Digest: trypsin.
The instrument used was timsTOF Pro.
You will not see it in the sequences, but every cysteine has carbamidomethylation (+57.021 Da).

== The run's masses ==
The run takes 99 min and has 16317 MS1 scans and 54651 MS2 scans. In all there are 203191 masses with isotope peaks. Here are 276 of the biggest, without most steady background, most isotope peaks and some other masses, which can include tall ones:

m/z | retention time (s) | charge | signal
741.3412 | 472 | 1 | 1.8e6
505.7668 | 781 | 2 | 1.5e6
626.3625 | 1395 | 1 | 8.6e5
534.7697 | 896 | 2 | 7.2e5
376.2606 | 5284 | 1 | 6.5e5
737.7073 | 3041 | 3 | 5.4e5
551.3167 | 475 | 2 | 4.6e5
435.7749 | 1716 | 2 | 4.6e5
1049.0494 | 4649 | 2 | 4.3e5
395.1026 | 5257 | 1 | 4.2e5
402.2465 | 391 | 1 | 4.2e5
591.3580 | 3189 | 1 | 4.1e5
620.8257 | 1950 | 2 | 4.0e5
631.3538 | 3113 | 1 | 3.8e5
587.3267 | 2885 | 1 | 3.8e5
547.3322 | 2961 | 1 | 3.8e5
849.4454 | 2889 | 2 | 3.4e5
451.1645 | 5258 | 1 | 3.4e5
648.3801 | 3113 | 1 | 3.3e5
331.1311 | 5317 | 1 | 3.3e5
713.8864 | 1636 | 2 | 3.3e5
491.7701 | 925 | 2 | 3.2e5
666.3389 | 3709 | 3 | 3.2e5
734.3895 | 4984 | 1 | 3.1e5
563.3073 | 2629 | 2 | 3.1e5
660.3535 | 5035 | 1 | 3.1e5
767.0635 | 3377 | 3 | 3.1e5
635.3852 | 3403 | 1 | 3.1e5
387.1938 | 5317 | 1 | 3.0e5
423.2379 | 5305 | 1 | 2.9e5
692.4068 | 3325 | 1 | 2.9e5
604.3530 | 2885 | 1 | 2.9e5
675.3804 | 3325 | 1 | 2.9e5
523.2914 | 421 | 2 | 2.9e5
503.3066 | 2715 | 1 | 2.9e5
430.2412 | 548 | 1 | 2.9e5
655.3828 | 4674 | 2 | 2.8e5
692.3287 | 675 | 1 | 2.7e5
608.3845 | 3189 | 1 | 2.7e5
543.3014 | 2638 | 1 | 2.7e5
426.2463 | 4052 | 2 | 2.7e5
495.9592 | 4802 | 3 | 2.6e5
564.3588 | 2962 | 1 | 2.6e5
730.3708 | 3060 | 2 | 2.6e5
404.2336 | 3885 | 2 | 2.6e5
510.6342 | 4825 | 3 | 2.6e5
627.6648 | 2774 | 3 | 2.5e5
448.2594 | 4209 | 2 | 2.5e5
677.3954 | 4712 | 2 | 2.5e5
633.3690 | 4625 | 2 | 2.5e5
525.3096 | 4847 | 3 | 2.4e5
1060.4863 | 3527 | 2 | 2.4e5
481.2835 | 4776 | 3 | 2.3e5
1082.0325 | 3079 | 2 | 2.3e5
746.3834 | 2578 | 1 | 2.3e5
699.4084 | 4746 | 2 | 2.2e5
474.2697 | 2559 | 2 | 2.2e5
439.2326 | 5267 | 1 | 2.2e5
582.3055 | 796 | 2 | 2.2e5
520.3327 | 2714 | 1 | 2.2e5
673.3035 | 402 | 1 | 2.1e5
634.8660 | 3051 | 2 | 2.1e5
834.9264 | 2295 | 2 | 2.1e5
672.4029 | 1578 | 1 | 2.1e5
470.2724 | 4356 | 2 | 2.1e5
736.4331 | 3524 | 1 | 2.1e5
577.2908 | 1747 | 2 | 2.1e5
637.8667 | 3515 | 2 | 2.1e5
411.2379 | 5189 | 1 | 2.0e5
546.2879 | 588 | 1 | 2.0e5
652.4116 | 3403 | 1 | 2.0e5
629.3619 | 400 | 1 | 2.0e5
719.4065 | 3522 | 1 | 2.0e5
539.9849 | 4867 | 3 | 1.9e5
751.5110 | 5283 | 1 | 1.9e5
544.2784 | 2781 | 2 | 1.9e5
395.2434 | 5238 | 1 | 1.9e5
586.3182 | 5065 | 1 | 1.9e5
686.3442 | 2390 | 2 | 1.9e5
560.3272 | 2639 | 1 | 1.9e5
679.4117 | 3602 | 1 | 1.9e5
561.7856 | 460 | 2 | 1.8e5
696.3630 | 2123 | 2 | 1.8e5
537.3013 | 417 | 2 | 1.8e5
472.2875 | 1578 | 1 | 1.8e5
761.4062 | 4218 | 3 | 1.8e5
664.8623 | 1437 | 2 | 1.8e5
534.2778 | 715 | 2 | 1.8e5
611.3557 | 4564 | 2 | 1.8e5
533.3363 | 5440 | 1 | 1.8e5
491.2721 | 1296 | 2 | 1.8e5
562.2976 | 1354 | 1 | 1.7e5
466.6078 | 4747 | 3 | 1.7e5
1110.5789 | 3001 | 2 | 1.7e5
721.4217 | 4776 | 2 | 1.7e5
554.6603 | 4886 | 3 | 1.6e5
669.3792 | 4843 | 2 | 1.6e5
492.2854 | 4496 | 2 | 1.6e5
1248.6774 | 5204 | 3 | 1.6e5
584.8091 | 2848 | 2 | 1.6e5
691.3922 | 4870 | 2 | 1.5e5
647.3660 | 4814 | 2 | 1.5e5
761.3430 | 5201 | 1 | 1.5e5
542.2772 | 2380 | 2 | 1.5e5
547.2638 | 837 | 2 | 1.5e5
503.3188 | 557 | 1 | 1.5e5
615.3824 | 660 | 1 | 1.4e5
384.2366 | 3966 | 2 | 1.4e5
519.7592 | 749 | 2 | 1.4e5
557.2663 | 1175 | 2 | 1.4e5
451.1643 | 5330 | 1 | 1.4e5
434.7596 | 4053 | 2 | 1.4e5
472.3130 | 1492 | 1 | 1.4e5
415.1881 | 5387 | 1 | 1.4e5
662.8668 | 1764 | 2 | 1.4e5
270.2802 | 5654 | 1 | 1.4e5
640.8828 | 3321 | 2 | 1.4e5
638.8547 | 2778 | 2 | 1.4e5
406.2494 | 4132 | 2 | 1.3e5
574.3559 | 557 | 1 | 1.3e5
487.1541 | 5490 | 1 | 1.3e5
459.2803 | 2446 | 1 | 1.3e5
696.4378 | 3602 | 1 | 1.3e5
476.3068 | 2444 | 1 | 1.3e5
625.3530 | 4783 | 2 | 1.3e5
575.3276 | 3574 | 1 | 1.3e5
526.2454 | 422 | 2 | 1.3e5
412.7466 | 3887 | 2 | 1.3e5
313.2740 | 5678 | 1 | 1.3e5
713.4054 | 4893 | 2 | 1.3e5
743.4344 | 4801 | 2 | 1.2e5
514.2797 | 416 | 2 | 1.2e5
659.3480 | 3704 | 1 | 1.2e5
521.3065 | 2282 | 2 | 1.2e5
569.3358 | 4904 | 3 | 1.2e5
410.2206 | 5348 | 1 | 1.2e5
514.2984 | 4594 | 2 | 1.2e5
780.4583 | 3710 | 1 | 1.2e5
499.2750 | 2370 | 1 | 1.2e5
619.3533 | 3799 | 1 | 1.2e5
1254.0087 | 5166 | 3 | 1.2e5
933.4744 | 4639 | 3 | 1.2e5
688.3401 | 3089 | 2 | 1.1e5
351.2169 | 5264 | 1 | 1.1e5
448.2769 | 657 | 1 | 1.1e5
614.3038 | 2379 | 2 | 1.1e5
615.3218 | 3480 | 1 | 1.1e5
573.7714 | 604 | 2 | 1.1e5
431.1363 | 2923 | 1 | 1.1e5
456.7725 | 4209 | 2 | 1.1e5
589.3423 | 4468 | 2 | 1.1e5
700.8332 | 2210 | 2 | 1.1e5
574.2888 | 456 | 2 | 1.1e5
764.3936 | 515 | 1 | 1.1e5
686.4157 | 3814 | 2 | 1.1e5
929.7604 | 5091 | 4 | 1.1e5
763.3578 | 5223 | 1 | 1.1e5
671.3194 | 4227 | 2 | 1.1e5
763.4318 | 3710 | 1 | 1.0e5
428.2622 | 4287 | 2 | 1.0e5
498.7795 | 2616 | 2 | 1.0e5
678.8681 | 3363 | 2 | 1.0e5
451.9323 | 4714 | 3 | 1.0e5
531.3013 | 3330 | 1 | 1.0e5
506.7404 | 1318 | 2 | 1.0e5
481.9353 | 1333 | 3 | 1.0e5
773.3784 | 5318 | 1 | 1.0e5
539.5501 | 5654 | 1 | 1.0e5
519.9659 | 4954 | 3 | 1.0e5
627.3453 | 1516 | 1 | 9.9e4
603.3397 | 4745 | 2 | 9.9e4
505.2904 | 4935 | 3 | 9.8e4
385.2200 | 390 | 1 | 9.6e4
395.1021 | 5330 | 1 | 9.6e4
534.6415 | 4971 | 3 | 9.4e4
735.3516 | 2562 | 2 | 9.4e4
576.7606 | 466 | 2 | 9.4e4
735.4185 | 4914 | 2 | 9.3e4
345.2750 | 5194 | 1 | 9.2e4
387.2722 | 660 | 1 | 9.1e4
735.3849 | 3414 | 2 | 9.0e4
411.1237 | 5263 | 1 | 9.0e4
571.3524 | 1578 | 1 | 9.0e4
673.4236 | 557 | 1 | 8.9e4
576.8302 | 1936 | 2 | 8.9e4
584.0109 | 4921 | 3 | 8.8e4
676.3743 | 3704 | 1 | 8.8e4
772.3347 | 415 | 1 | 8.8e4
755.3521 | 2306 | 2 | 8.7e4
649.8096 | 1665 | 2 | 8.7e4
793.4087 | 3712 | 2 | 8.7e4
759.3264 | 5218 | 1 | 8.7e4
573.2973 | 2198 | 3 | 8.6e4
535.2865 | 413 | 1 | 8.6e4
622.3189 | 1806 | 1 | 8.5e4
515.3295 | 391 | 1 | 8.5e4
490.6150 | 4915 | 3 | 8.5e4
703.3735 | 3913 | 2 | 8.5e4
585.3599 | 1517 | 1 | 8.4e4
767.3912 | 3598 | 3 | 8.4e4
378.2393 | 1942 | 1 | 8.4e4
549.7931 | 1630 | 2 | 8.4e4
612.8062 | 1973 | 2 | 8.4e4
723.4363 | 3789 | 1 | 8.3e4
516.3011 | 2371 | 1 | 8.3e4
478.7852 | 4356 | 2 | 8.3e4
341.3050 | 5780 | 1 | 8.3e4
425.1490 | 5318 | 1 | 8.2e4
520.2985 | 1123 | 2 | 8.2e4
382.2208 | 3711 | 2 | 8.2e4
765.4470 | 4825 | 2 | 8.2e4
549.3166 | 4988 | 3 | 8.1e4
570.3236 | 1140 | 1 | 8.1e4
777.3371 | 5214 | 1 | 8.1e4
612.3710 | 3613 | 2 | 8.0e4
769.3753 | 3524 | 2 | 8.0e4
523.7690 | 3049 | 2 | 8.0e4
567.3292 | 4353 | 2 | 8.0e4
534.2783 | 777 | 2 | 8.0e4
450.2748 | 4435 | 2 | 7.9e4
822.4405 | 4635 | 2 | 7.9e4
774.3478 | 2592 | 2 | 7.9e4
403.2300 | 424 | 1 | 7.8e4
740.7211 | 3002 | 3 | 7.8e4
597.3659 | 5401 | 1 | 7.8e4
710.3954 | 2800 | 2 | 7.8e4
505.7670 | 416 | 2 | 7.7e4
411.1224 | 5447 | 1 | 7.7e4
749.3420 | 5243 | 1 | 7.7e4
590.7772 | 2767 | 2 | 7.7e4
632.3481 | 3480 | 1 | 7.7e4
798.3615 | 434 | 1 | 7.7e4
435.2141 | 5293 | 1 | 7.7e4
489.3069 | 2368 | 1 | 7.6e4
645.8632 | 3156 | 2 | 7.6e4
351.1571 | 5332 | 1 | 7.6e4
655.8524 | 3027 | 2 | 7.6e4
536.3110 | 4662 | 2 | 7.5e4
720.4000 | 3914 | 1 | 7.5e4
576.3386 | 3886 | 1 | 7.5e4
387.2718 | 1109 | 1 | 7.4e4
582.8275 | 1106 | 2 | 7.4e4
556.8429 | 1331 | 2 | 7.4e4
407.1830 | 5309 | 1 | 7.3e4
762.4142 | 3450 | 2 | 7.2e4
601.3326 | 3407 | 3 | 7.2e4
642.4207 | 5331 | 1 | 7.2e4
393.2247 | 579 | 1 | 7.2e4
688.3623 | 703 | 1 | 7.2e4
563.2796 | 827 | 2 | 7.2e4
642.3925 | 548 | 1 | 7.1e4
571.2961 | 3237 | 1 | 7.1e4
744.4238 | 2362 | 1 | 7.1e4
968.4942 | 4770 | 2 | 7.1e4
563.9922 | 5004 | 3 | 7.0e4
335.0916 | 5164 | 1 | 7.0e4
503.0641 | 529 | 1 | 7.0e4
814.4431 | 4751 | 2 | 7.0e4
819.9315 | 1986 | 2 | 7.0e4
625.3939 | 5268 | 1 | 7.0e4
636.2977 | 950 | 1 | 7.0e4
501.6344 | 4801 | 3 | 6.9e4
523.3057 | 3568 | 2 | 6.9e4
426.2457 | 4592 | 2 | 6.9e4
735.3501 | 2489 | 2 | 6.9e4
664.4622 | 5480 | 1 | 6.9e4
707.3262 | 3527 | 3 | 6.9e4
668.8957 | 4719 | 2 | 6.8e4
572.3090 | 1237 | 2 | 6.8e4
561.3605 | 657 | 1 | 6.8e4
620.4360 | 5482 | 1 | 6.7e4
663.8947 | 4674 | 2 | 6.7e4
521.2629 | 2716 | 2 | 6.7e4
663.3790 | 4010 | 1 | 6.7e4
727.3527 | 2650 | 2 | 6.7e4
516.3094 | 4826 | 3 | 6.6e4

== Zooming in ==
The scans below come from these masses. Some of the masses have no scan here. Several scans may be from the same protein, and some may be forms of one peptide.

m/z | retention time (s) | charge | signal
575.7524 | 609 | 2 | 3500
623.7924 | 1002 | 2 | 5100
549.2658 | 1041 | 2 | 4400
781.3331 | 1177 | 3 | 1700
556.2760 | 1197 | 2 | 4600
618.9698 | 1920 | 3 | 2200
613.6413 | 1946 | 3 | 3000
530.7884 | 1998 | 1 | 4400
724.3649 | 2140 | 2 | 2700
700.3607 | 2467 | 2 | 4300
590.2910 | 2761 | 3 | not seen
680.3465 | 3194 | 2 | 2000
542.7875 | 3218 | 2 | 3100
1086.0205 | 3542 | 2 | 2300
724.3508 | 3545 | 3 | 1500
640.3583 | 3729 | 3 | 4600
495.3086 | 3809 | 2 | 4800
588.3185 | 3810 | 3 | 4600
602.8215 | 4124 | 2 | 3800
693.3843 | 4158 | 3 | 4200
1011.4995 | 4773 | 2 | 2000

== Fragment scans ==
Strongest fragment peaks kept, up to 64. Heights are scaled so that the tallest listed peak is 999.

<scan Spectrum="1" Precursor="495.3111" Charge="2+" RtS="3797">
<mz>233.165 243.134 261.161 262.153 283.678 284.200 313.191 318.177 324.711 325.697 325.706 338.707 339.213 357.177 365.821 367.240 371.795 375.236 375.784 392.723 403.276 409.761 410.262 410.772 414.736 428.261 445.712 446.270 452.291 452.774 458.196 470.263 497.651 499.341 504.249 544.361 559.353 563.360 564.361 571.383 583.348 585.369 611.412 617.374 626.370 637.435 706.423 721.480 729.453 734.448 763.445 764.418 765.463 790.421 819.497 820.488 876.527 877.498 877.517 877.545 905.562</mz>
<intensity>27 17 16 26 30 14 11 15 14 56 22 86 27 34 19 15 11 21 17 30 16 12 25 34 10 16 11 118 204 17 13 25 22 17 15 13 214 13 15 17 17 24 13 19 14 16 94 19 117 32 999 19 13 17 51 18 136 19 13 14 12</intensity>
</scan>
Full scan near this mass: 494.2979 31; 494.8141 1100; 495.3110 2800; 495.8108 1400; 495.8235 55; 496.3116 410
Top hit: LIFGKLGNK - 70%; alternatively LIGFKLGNK - 15%
Peak annotations, taking the likeliest candidate: 261.161 y2 | 318.177 y3 | 559.353 b5 | 729.453 b7 | 763.445 y7 | 876.527 y8

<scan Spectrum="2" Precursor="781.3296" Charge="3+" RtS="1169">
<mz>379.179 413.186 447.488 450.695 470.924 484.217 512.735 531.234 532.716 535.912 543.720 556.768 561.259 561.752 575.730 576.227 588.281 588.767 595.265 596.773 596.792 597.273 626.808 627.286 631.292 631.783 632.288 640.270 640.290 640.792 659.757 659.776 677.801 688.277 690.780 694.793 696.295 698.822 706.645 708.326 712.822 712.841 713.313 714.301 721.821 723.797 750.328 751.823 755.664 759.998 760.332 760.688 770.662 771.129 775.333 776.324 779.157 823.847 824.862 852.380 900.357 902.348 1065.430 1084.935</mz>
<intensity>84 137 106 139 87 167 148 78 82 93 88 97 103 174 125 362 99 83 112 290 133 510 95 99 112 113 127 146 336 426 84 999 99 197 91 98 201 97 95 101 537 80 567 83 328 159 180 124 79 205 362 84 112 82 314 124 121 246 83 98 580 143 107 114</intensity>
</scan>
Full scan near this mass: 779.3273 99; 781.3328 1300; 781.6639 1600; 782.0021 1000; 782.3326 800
Top hit: TLHPDNM(ox)AAGPASYGM(diox)TDTMGR - 25%; alternatively TLHPDNM(ox)AAGPASYGMTDTM(diox)GR - 10%
Peak annotations, taking the likeliest candidate: 413.186 b7++ | 484.217 b9++ | 512.735 b10++ | 561.259 b11++ | 575.730 y10++ | 596.773 b12++ | 631.292 b13-H2O++ | 631.783 b13-NH3++ | 632.288 b13-NH3++ iso1 | 640.290 b13++ | 640.792 b13++ iso1 | 659.776 y12++ | 688.277 y13++ | 712.822 b14-H2O++ | 713.313 b14-NH3++ | 721.821 b14++ | 723.797 y14++ | 750.328 b15++ | 759.998 prec-CH4SO+++ | 760.332 prec-CH4SO+++ iso1 | 775.333 prec-H2O+++ | 823.847 y16-H2O++ | 900.357 y8

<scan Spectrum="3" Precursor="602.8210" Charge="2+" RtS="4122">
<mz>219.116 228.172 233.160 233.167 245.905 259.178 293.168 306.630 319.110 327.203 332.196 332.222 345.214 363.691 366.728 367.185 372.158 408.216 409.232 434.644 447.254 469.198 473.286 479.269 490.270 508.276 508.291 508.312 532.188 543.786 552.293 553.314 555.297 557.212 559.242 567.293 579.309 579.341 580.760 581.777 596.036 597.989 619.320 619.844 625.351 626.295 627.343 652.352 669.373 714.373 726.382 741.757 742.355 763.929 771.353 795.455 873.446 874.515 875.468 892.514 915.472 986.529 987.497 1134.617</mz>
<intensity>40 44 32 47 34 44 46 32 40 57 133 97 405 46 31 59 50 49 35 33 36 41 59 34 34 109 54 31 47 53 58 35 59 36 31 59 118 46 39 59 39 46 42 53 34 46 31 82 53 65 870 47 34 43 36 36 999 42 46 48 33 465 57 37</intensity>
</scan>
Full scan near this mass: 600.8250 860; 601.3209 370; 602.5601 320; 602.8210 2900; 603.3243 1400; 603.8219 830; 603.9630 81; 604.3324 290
Top hit: AFLFFAYPTK - 99%
Peak annotations: 219.116 b2 | 327.203 y3-H2O | 332.196 b3 | 345.214 y3 | 363.691 y6++ | 479.269 b4 | 490.270 y4-H2O | 508.276 y4 | 555.297 internal FLFF | 579.309 y5 | 726.382 y6 | 873.446 y7 | 986.529 y8

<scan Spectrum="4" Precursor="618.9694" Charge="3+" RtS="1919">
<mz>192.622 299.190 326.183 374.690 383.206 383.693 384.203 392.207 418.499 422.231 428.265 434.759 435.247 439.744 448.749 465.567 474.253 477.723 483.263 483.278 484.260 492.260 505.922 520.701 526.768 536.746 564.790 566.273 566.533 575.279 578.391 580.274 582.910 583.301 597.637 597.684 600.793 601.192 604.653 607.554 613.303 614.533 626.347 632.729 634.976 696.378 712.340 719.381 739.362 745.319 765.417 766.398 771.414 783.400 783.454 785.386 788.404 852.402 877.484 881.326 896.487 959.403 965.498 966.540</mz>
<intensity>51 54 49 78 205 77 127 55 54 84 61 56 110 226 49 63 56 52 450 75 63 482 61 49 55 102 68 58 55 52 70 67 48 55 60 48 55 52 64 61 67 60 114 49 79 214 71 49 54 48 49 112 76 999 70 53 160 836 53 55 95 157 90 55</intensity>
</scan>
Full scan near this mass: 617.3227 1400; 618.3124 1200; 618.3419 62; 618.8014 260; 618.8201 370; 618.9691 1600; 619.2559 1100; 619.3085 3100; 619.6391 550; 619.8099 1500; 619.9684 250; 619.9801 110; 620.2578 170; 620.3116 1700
Top hit: not identified

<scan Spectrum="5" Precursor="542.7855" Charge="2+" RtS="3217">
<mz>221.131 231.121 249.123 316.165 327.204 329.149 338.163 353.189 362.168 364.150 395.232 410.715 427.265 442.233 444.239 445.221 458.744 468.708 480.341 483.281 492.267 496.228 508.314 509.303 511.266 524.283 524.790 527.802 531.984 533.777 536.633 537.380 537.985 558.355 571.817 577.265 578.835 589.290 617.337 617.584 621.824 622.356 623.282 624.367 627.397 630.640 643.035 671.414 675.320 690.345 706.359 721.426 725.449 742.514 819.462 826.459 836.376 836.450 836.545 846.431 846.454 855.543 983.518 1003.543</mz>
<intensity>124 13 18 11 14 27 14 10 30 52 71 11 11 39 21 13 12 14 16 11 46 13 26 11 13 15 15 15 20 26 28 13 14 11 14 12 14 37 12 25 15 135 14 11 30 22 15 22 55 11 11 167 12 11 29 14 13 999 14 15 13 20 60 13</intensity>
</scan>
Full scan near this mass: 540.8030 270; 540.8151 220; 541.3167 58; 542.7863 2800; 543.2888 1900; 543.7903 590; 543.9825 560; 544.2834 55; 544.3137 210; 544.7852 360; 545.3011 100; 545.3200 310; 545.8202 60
Top hit: TFDVNLFTK - 99%
Peak annotations: 221.131 a2 | 249.123 b2 | 327.204 internal VNL | 364.150 b3 | 395.232 y3 | 442.233 internal DVNL | 492.267 y8++ | 508.314 y4 | 533.777 prec-H2O++ | 577.265 b5 | 622.356 y5 | 690.345 b6 | 721.426 y6 | 836.450 y7 | 983.518 y8

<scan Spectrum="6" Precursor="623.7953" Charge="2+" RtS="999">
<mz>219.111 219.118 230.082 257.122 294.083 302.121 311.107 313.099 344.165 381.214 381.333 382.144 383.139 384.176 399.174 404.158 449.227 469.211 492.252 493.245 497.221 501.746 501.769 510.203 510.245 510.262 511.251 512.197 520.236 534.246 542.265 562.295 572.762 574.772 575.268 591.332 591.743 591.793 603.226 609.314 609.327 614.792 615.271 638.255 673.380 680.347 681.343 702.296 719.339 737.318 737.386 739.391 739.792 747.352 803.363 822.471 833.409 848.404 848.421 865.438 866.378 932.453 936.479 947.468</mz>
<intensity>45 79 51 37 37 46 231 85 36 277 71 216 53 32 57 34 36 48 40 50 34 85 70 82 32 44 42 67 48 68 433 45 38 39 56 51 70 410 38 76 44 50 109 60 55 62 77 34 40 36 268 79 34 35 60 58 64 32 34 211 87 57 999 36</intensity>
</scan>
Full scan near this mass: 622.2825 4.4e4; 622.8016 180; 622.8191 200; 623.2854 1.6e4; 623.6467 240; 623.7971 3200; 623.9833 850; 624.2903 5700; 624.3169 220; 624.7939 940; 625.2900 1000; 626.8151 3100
Top hit: YM(ox)AQGAVEYAK - 99%
Peak annotations: 311.107 b2 | 381.214 y3 | 382.144 b3 | 404.158 internal M(ox)AQG | 492.252 y4-H2O | 510.203 b4 | 510.262 y4 | 542.265 y10++ | 591.793 prec-CH4SO++ | 609.327 y5 | 614.792 prec-H2O++ | 615.271 prec-NH3++ | 638.255 b6 | 737.318 b7 | 737.386 y7 | 848.421 y8-NH3 | 865.438 y8 | 866.378 b8 | 936.479 y9

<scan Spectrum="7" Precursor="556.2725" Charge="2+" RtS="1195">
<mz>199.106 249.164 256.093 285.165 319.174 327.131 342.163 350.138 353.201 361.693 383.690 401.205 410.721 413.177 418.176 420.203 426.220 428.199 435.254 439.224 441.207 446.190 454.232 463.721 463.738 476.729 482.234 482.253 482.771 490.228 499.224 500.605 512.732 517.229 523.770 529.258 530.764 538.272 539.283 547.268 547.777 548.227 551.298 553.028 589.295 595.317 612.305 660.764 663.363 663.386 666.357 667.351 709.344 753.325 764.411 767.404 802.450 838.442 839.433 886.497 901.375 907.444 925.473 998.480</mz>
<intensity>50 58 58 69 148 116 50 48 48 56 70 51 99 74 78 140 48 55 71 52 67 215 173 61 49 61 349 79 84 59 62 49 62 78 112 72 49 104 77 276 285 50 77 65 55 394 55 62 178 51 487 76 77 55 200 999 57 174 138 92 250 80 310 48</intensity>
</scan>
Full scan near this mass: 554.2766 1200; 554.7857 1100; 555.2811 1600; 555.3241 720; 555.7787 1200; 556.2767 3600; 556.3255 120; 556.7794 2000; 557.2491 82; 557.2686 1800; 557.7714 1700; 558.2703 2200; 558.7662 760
Top hit: DASATAIYGSR - 50%; alternatively DASATALYGSR - 50%
Peak annotations, taking the likeliest candidate: 256.093 b3-H2O | 319.174 y3 | 327.131 b4-H2O | 410.721 y8-H2O++ | 446.190 b5 | 454.232 y9-H2O++ | 482.234 y4 | 499.224 b6-H2O | 517.229 b6 | 547.268 prec-H2O++ | 595.317 y5 | 612.305 b7-H2O | 666.357 y6 | 767.404 y7 | 838.442 y8 | 925.473 y9

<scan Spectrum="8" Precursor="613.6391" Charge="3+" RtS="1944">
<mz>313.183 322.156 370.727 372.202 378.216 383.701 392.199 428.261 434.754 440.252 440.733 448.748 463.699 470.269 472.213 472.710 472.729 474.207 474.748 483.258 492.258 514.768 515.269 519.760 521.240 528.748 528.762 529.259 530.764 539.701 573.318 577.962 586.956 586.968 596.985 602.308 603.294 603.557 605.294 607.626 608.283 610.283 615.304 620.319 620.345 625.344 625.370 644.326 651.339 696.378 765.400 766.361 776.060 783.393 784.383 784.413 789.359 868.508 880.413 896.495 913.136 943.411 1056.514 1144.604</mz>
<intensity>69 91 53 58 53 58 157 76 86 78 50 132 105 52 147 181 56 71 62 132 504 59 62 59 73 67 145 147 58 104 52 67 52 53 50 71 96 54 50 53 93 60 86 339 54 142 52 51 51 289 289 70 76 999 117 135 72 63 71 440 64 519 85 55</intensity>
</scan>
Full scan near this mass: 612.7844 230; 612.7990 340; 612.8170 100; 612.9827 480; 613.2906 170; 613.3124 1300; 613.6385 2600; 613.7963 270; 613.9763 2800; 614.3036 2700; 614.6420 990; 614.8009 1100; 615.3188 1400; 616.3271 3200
Top hit: NTRGPVASICYQGLM(ox)R - 99%
Peak annotations: 322.156 y2 | 372.202 b3 | 383.701 b8-NH3++ | 392.199 y6++ | 428.261 y4-CH4SO | 448.748 b9++ | 463.699 y7-NH3++ | 472.213 y7++ | 492.258 y4 | 519.760 b10-H2O++ | 528.748 y8++ | 528.762 b10++ | 529.259 b10++ iso1 | 603.294 y5-NH3 | 607.626 prec-H2O+++ | 620.319 y5 | 625.344 b6 | 696.378 b7 | 765.400 b8-H2O | 766.361 y6-NH3 | 783.393 y6 | 896.495 b9 | 943.411 y7 | 1056.514 b10

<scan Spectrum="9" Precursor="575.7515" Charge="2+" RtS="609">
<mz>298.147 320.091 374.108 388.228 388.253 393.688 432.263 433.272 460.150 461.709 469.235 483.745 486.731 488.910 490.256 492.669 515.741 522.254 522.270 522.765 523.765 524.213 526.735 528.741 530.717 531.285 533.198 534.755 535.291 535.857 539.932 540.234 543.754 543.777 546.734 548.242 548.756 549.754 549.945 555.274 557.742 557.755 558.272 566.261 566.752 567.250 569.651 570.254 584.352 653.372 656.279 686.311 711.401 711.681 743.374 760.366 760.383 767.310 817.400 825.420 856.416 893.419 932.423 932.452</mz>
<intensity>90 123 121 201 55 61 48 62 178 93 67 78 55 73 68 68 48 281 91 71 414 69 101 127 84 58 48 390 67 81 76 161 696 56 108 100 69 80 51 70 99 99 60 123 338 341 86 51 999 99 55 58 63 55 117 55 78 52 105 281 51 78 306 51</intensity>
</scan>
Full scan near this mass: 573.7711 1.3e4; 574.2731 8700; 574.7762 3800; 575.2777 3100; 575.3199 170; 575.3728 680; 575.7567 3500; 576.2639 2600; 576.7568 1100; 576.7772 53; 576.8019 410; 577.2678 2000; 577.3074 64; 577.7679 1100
Top hit: AM(ox)DGCP(ox)VNVR - 30%
Peak annotations: 388.228 y3 | 540.234 y9++ | 543.754 prec-CH4SO++ | 566.752 prec-H2O++ | 567.250 prec-NH3++ | 760.383 y6 | 817.400 y7 | 932.423 y8

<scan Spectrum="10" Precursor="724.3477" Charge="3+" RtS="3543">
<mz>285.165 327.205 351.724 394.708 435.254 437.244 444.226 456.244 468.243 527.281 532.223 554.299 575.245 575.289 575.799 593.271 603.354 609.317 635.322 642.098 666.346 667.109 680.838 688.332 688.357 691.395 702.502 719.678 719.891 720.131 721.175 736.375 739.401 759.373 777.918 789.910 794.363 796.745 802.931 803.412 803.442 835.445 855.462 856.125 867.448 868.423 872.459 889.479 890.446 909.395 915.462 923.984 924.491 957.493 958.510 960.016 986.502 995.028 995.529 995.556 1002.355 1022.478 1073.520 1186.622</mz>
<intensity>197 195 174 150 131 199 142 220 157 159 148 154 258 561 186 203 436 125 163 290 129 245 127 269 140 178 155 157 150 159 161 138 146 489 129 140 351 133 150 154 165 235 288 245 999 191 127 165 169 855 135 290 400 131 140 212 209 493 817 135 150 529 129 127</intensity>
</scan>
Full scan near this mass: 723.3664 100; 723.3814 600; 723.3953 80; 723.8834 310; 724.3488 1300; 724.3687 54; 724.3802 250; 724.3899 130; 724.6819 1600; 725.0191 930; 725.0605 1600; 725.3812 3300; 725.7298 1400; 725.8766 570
Top hit: LMNEAISINYIDETEYPR - 90%
Peak annotations: 593.271 y9++ | 759.373 b7 | 794.363 y6 | 872.459 b8 | 909.395 y7 | 986.502 b9 | 1022.478 y8

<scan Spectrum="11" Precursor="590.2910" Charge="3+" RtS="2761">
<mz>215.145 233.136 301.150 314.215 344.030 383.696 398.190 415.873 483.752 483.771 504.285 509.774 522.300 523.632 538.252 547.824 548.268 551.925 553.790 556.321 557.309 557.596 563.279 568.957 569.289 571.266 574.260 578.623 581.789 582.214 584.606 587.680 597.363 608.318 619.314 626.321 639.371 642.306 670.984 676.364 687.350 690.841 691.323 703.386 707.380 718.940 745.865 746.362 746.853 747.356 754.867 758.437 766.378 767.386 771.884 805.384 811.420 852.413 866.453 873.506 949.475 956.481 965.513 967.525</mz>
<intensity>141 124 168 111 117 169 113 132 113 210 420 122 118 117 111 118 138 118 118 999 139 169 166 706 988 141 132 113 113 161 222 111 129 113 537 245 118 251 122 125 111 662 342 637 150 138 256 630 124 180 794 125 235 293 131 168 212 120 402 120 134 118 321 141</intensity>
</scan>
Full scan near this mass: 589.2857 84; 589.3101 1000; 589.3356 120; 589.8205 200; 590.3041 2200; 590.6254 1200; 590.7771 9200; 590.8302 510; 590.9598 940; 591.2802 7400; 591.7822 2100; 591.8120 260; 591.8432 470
Top hit: M(ox)LQEAVDSLFDNSRK - 99%
Peak annotations: 233.136 a2 | 383.696 y6++ | 483.752 y8++ | 504.285 y4 | 568.957 prec-CH4SO+++ | 569.289 prec-CH4SO+++ iso1 | 571.266 b5-H2O | 581.789 y10-H2O++ | 584.606 prec-NH3+++ | 619.314 y5 | 626.321 y11++ | 690.841 y12++ | 745.865 y13-H2O++ | 746.362 y13-NH3++ | 754.867 y13++ | 766.378 y6 | 811.420 y14++ | 949.475 y8-NH3

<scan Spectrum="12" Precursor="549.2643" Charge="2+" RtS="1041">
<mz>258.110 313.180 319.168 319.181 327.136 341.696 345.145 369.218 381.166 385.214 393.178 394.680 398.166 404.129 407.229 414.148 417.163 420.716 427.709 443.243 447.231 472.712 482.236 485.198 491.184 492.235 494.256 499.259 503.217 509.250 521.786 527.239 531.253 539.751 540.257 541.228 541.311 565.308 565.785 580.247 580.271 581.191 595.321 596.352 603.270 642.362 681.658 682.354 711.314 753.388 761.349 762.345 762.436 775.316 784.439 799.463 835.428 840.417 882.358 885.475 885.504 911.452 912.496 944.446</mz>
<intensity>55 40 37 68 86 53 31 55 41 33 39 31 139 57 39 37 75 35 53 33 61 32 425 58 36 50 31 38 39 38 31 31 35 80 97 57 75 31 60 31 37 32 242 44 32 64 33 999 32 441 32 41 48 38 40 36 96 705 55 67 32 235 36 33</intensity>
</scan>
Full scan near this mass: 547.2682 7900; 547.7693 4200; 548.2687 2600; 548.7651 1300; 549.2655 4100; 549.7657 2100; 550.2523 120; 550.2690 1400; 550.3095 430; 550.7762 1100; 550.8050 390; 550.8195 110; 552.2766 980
Top hit: DAASSAIYGSR - 65%; alternatively DASAASLYGSR - 15%
Peak annotations, taking the likeliest candidate: 258.110 b3 | 319.168 y3 | 327.136 b4-H2O | 345.145 b4 | 420.716 y8++ | 447.231 y9-H2O++ | 482.236 y4 | 485.198 b6-H2O | 503.217 b6 | 540.257 prec-H2O++ | 595.321 y5 | 753.388 y7 | 761.349 b8-H2O | 840.417 y8 | 911.452 y9

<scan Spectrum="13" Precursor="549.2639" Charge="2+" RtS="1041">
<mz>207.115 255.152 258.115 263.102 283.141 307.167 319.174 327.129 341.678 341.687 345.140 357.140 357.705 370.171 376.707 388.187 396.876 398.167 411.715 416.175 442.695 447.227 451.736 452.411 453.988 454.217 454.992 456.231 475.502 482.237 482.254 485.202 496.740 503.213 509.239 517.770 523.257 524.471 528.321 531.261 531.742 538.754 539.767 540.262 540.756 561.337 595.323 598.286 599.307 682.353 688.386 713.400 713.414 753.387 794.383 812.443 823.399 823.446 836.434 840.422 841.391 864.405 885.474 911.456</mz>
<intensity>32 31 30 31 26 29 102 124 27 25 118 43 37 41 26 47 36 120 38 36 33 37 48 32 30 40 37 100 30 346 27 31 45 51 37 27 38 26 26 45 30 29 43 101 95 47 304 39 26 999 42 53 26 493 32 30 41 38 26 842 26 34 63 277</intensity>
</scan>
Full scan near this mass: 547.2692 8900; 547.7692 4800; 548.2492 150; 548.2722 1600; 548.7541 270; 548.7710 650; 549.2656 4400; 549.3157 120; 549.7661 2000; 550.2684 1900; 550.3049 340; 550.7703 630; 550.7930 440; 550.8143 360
Top hit: DASAASLYGSR - 85%
Peak annotations: 319.174 y3 | 327.129 b4-H2O | 341.678 y6++ | 345.140 b4 | 398.167 b5-H2O | 416.175 b5 | 447.227 y9-H2O++ | 456.231 y9++ | 482.237 y4 | 485.202 b6-H2O | 503.213 b6 | 540.262 prec-H2O++ | 540.756 prec-NH3++ | 595.323 y5 | 598.286 b7-H2O | 682.353 y6 | 753.387 y7 | 911.456 y9

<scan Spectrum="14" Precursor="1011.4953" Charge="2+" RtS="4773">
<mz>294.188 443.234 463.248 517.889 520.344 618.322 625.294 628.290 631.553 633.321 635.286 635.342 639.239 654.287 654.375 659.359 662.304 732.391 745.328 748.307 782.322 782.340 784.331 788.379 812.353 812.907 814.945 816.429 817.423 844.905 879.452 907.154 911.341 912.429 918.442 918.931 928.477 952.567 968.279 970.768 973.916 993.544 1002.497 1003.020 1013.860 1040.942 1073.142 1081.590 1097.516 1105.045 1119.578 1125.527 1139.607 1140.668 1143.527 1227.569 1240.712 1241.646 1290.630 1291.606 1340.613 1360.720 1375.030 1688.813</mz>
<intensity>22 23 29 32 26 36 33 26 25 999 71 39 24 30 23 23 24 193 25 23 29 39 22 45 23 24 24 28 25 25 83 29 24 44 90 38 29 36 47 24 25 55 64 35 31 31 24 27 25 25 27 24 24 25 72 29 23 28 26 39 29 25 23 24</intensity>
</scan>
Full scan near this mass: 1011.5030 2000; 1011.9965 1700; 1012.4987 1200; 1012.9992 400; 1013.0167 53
Top hit: SVFDGFETFLFVPNSTSK - 90%
Peak annotations: 633.321 y6 | 635.286 b6-H2O | 732.391 y7 | 782.340 b7 | 844.905 y15++ | 879.452 y8 | 918.442 y16++ | 1002.497 prec-H2O++ | 1125.527 b10-H2O | 1139.607 y10 | 1143.527 b10 | 1290.630 b11 | 1688.813 y15

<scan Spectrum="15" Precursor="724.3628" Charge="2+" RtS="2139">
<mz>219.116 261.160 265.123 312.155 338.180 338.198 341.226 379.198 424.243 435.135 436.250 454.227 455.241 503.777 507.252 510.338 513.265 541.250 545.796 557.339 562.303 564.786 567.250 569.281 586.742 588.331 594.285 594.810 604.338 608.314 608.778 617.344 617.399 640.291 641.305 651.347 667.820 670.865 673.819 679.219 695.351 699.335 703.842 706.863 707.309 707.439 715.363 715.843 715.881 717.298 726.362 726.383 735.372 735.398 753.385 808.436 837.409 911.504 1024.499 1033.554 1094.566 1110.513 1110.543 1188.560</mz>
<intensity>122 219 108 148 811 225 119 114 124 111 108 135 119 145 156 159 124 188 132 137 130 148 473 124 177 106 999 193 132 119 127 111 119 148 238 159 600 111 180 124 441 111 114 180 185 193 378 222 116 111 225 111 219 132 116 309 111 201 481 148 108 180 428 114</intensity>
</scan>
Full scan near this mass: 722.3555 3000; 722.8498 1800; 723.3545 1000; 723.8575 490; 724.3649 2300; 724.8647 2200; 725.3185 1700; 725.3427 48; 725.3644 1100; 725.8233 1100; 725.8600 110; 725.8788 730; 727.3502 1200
Top hit: LFYDTIKGGDYR - 99%
Peak annotations: 261.160 b2 | 338.180 y2 | 455.241 y8++ | 567.250 y5 | 594.285 y10++ | 640.291 b5 | 667.820 y11++ | 695.351 y6 | 715.363 prec-H2O++ | 715.843 prec-NH3++ | 735.372 b6-H2O | 753.385 b6 | 808.436 y7 | 1024.499 y9 | 1110.543 b10

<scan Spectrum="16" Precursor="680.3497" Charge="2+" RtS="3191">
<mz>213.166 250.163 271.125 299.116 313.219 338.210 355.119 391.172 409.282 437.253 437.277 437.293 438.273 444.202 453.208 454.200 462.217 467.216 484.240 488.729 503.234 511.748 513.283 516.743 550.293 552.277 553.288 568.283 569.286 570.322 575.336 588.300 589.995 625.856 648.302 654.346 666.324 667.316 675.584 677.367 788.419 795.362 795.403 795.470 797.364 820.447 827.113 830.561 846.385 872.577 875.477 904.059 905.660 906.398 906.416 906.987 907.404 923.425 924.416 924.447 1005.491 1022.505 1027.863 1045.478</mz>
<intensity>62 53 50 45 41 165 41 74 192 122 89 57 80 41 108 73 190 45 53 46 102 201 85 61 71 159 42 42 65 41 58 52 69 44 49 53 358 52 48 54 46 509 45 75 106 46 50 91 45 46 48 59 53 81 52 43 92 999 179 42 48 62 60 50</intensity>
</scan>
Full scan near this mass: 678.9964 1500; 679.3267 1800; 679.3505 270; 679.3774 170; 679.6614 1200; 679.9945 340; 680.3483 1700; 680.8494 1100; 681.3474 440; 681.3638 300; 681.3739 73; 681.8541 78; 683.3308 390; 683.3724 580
Top hit: (pyro)-QILVQENDYVR - 99%
Peak annotations: 338.210 b3 | 409.282 a4 | 437.253 y3 | 437.277 b4 | 453.208 y7-H2O++ | 462.217 y7++ | 503.234 y8-NH3++ | 511.748 y8++ | 552.277 y4 | 568.283 y9++ | 648.302 y5-H2O | 666.324 y5 | 795.362 y6 | 906.398 y7-NH3 | 906.416 b8-NH3 | 907.404 y7-NH3 iso1 | 923.425 y7 | 1022.505 y8

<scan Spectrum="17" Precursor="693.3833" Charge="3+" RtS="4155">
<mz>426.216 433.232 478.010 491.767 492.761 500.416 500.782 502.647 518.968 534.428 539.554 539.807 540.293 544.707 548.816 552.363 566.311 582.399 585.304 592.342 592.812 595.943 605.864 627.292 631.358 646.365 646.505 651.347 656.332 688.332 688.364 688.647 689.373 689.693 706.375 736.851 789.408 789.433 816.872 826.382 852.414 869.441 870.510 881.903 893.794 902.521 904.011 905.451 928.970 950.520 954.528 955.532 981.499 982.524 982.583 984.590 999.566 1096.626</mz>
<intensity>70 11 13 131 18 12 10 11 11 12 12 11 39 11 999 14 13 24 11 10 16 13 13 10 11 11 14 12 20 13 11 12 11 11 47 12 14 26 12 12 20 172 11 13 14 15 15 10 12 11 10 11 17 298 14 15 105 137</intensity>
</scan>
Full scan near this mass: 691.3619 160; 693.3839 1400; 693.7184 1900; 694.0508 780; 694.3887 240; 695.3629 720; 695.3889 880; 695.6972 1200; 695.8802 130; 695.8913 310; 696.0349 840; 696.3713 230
Top hit: LQLWVDNLNLLYVAFTR - 50%
Peak annotations: 539.807 y9-H2O++ | 540.293 y9-NH3++ | 548.816 y9++ | 982.583 y8 | 1096.626 y9

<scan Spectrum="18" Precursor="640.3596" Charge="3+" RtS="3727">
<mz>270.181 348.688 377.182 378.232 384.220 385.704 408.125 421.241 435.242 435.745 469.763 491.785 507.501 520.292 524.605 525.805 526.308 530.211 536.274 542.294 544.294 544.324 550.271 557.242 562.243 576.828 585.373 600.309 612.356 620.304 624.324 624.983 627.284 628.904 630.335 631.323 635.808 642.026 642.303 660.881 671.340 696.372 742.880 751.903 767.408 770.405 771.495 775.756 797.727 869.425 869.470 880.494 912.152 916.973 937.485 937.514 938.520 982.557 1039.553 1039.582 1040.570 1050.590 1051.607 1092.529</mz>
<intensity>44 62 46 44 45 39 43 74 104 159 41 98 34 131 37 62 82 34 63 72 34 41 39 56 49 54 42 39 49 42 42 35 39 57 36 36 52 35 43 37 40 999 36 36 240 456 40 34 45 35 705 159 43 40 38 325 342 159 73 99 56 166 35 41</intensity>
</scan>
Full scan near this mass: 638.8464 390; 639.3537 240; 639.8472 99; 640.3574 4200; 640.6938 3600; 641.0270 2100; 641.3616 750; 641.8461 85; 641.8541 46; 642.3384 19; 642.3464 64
Top hit: RGQTGQQLLGLAYSALSR - 20%; alternatively RGQTGQQLLLGAYSALSR - 15%
Peak annotations, taking the likeliest candidate: 348.688 y6++ | 435.242 b8++ | 491.785 b9++ | 520.292 b10++ | 525.805 y10++ | 576.828 b11++ | 612.356 b12++ | 696.372 y6 | 767.408 y7 | 869.470 b8 | 880.494 y8 | 937.514 y9 | 938.520 y9 iso1 | 982.557 b9 | 1039.553 b10 | 1050.590 y10

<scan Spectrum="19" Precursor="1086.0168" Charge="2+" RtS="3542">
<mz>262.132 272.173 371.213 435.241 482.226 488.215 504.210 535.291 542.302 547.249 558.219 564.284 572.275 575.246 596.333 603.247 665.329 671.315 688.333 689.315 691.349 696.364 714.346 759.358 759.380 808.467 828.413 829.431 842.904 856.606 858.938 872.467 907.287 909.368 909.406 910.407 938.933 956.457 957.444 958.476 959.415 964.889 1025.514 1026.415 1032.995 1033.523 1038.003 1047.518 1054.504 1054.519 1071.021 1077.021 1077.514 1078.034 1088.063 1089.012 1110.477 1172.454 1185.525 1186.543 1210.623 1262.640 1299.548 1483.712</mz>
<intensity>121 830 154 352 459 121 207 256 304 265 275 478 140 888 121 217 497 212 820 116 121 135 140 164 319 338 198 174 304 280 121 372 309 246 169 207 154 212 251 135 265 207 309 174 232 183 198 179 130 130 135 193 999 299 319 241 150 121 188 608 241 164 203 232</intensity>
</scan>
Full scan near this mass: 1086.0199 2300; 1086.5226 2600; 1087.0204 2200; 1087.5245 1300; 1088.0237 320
Same neutral mass as scan 10, in a different charge state and at about the same time. The peaks in common include scan 10's b7, b8 and y7.
Top hit: LMNEAISINYIDETEYPR - 99%
Peak annotations: 272.173 y2 | 435.241 y3 | 488.215 b4 | 547.249 y4-NH3 | 564.284 y4 | 665.329 y5 | 759.380 b7 | 872.467 b8 | 909.406 y7 | 1077.021 prec-H2O++ | 1077.514 prec-NH3++ | 1185.525 y9 | 1262.640 b11

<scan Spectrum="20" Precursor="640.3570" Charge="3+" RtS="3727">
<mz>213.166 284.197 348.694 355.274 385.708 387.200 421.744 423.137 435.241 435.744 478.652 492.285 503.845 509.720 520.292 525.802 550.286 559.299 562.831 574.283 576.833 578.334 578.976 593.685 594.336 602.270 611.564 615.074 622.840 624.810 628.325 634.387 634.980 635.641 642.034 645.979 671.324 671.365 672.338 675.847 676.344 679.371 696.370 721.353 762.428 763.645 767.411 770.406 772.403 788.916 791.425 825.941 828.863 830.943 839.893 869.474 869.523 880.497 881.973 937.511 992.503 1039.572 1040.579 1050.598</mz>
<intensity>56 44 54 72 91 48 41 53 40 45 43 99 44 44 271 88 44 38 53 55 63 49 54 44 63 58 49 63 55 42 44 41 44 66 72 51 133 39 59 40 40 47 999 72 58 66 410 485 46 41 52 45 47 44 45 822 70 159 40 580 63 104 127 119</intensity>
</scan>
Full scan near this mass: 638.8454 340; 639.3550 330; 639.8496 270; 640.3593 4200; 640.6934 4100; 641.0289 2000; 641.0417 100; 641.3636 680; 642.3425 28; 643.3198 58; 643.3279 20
Top hit: RGQTGQQLLGLAYSALSR - 45%
Peak annotations: 284.197 internal LLG | 348.694 y6++ | 435.241 b8++ | 520.292 b10++ | 525.802 y10++ | 576.833 b11++ | 628.325 b6 | 696.370 y6 | 767.411 y7 | 869.474 b8 | 880.497 y8 | 881.973 y17++ | 937.511 y9 | 1039.572 b10 | 1040.579 b10 iso1 | 1050.598 y10

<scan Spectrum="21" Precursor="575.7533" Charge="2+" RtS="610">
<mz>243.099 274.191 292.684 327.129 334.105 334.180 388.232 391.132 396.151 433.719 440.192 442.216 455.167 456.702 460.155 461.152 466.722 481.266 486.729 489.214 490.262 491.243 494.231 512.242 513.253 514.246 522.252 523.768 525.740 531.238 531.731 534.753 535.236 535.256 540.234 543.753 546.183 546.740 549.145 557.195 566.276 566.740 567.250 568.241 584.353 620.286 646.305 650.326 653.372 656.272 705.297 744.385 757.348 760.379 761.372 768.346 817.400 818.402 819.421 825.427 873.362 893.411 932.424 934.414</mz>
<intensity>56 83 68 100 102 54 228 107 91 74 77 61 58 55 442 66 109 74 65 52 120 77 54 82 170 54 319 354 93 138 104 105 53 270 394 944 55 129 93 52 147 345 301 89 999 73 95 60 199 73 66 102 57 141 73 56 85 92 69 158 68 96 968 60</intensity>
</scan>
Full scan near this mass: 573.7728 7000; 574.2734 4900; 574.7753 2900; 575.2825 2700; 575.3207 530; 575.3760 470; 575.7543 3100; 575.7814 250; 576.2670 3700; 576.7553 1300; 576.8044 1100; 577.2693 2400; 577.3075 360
Top hit: no peptide assigned

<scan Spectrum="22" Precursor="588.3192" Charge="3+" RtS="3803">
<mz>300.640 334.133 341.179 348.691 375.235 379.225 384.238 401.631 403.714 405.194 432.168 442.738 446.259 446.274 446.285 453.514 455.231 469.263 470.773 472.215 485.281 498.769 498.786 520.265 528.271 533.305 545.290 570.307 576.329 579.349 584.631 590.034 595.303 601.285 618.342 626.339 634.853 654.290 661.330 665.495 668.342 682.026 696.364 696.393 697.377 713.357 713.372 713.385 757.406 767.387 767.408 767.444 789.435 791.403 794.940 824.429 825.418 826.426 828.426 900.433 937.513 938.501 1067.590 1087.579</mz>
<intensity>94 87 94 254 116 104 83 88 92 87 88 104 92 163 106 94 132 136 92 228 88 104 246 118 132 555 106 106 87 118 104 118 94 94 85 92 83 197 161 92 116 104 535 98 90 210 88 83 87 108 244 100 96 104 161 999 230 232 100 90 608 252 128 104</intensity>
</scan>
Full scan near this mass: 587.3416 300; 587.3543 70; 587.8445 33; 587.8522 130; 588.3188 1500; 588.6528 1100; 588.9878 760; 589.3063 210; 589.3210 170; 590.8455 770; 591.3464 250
Top hit: GQTGQQLLLGAYSALSR - 99%
Peak annotations: 348.691 y6++ | 375.235 y3 | 403.714 y8-H2O++ | 446.274 y4 | 469.263 y9++ | 472.215 b5 | 533.305 y5 | 696.364 y6 | 713.357 b7 | 767.408 y7 | 789.435 y15++ | 824.429 y8 | 937.513 y9 | 1067.590 b11

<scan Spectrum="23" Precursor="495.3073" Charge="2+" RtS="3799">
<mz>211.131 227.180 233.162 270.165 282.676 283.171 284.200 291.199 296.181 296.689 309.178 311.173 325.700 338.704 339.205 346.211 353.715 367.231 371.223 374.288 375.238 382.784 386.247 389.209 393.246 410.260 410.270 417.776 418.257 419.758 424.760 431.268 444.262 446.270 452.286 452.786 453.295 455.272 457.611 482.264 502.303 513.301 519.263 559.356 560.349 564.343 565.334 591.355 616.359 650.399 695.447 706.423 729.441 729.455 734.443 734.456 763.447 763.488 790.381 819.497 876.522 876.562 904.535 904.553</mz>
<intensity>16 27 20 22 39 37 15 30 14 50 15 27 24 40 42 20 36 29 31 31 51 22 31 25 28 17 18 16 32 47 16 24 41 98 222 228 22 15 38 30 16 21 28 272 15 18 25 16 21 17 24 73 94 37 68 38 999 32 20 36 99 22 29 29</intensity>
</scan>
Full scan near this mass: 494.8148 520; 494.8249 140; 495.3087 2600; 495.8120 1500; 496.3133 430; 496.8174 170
Top hit: LIFGKLGNK - 55%; alternatively LIGFKLGNK - 15%
Peak annotations, taking the likeliest candidate: 431.268 b4 | 446.270 internal IFGK | 559.356 b5 | 729.455 b7 | 763.447 y7 | 876.522 y8

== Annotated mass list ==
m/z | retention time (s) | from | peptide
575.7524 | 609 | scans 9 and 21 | AM(ox)DGCP(ox)VNVR (only a guess)
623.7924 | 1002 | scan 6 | YM(ox)AQGAVEYAK
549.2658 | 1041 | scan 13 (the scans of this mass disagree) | DASAASLYGSR
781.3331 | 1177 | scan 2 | TLHPDNM(ox)AAGPASYGM(diox)TDTMGR (only a guess)
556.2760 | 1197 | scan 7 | DASATAIYGSR (I or L uncertain)
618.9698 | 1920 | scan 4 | no label
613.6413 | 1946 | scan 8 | NTRGPVASICYQGLM(ox)R
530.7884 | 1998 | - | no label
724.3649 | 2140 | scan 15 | LFYDTIKGGDYR
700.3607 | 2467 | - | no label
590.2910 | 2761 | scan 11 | M(ox)LQEAVDSLFDNSRK
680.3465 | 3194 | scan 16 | (pyro)-QILVQENDYVR
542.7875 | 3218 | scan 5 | TFDVNLFTK
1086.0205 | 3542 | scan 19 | LMNEAISINYIDETEYPR
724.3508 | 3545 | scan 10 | LMNEAISINYIDETEYPR
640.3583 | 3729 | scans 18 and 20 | RGQTGQQLLGLAYSALSR (only a guess)
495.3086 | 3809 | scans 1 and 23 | LIFGKLGNK (uncertain)
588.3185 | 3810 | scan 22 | GQTGQQLLLGAYSALSR
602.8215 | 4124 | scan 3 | AFLFFAYPTK
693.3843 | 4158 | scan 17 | LQLWVDNLNLLYVAFTR (only a guess)
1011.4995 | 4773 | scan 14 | SVFDGFETFLFVPNSTSK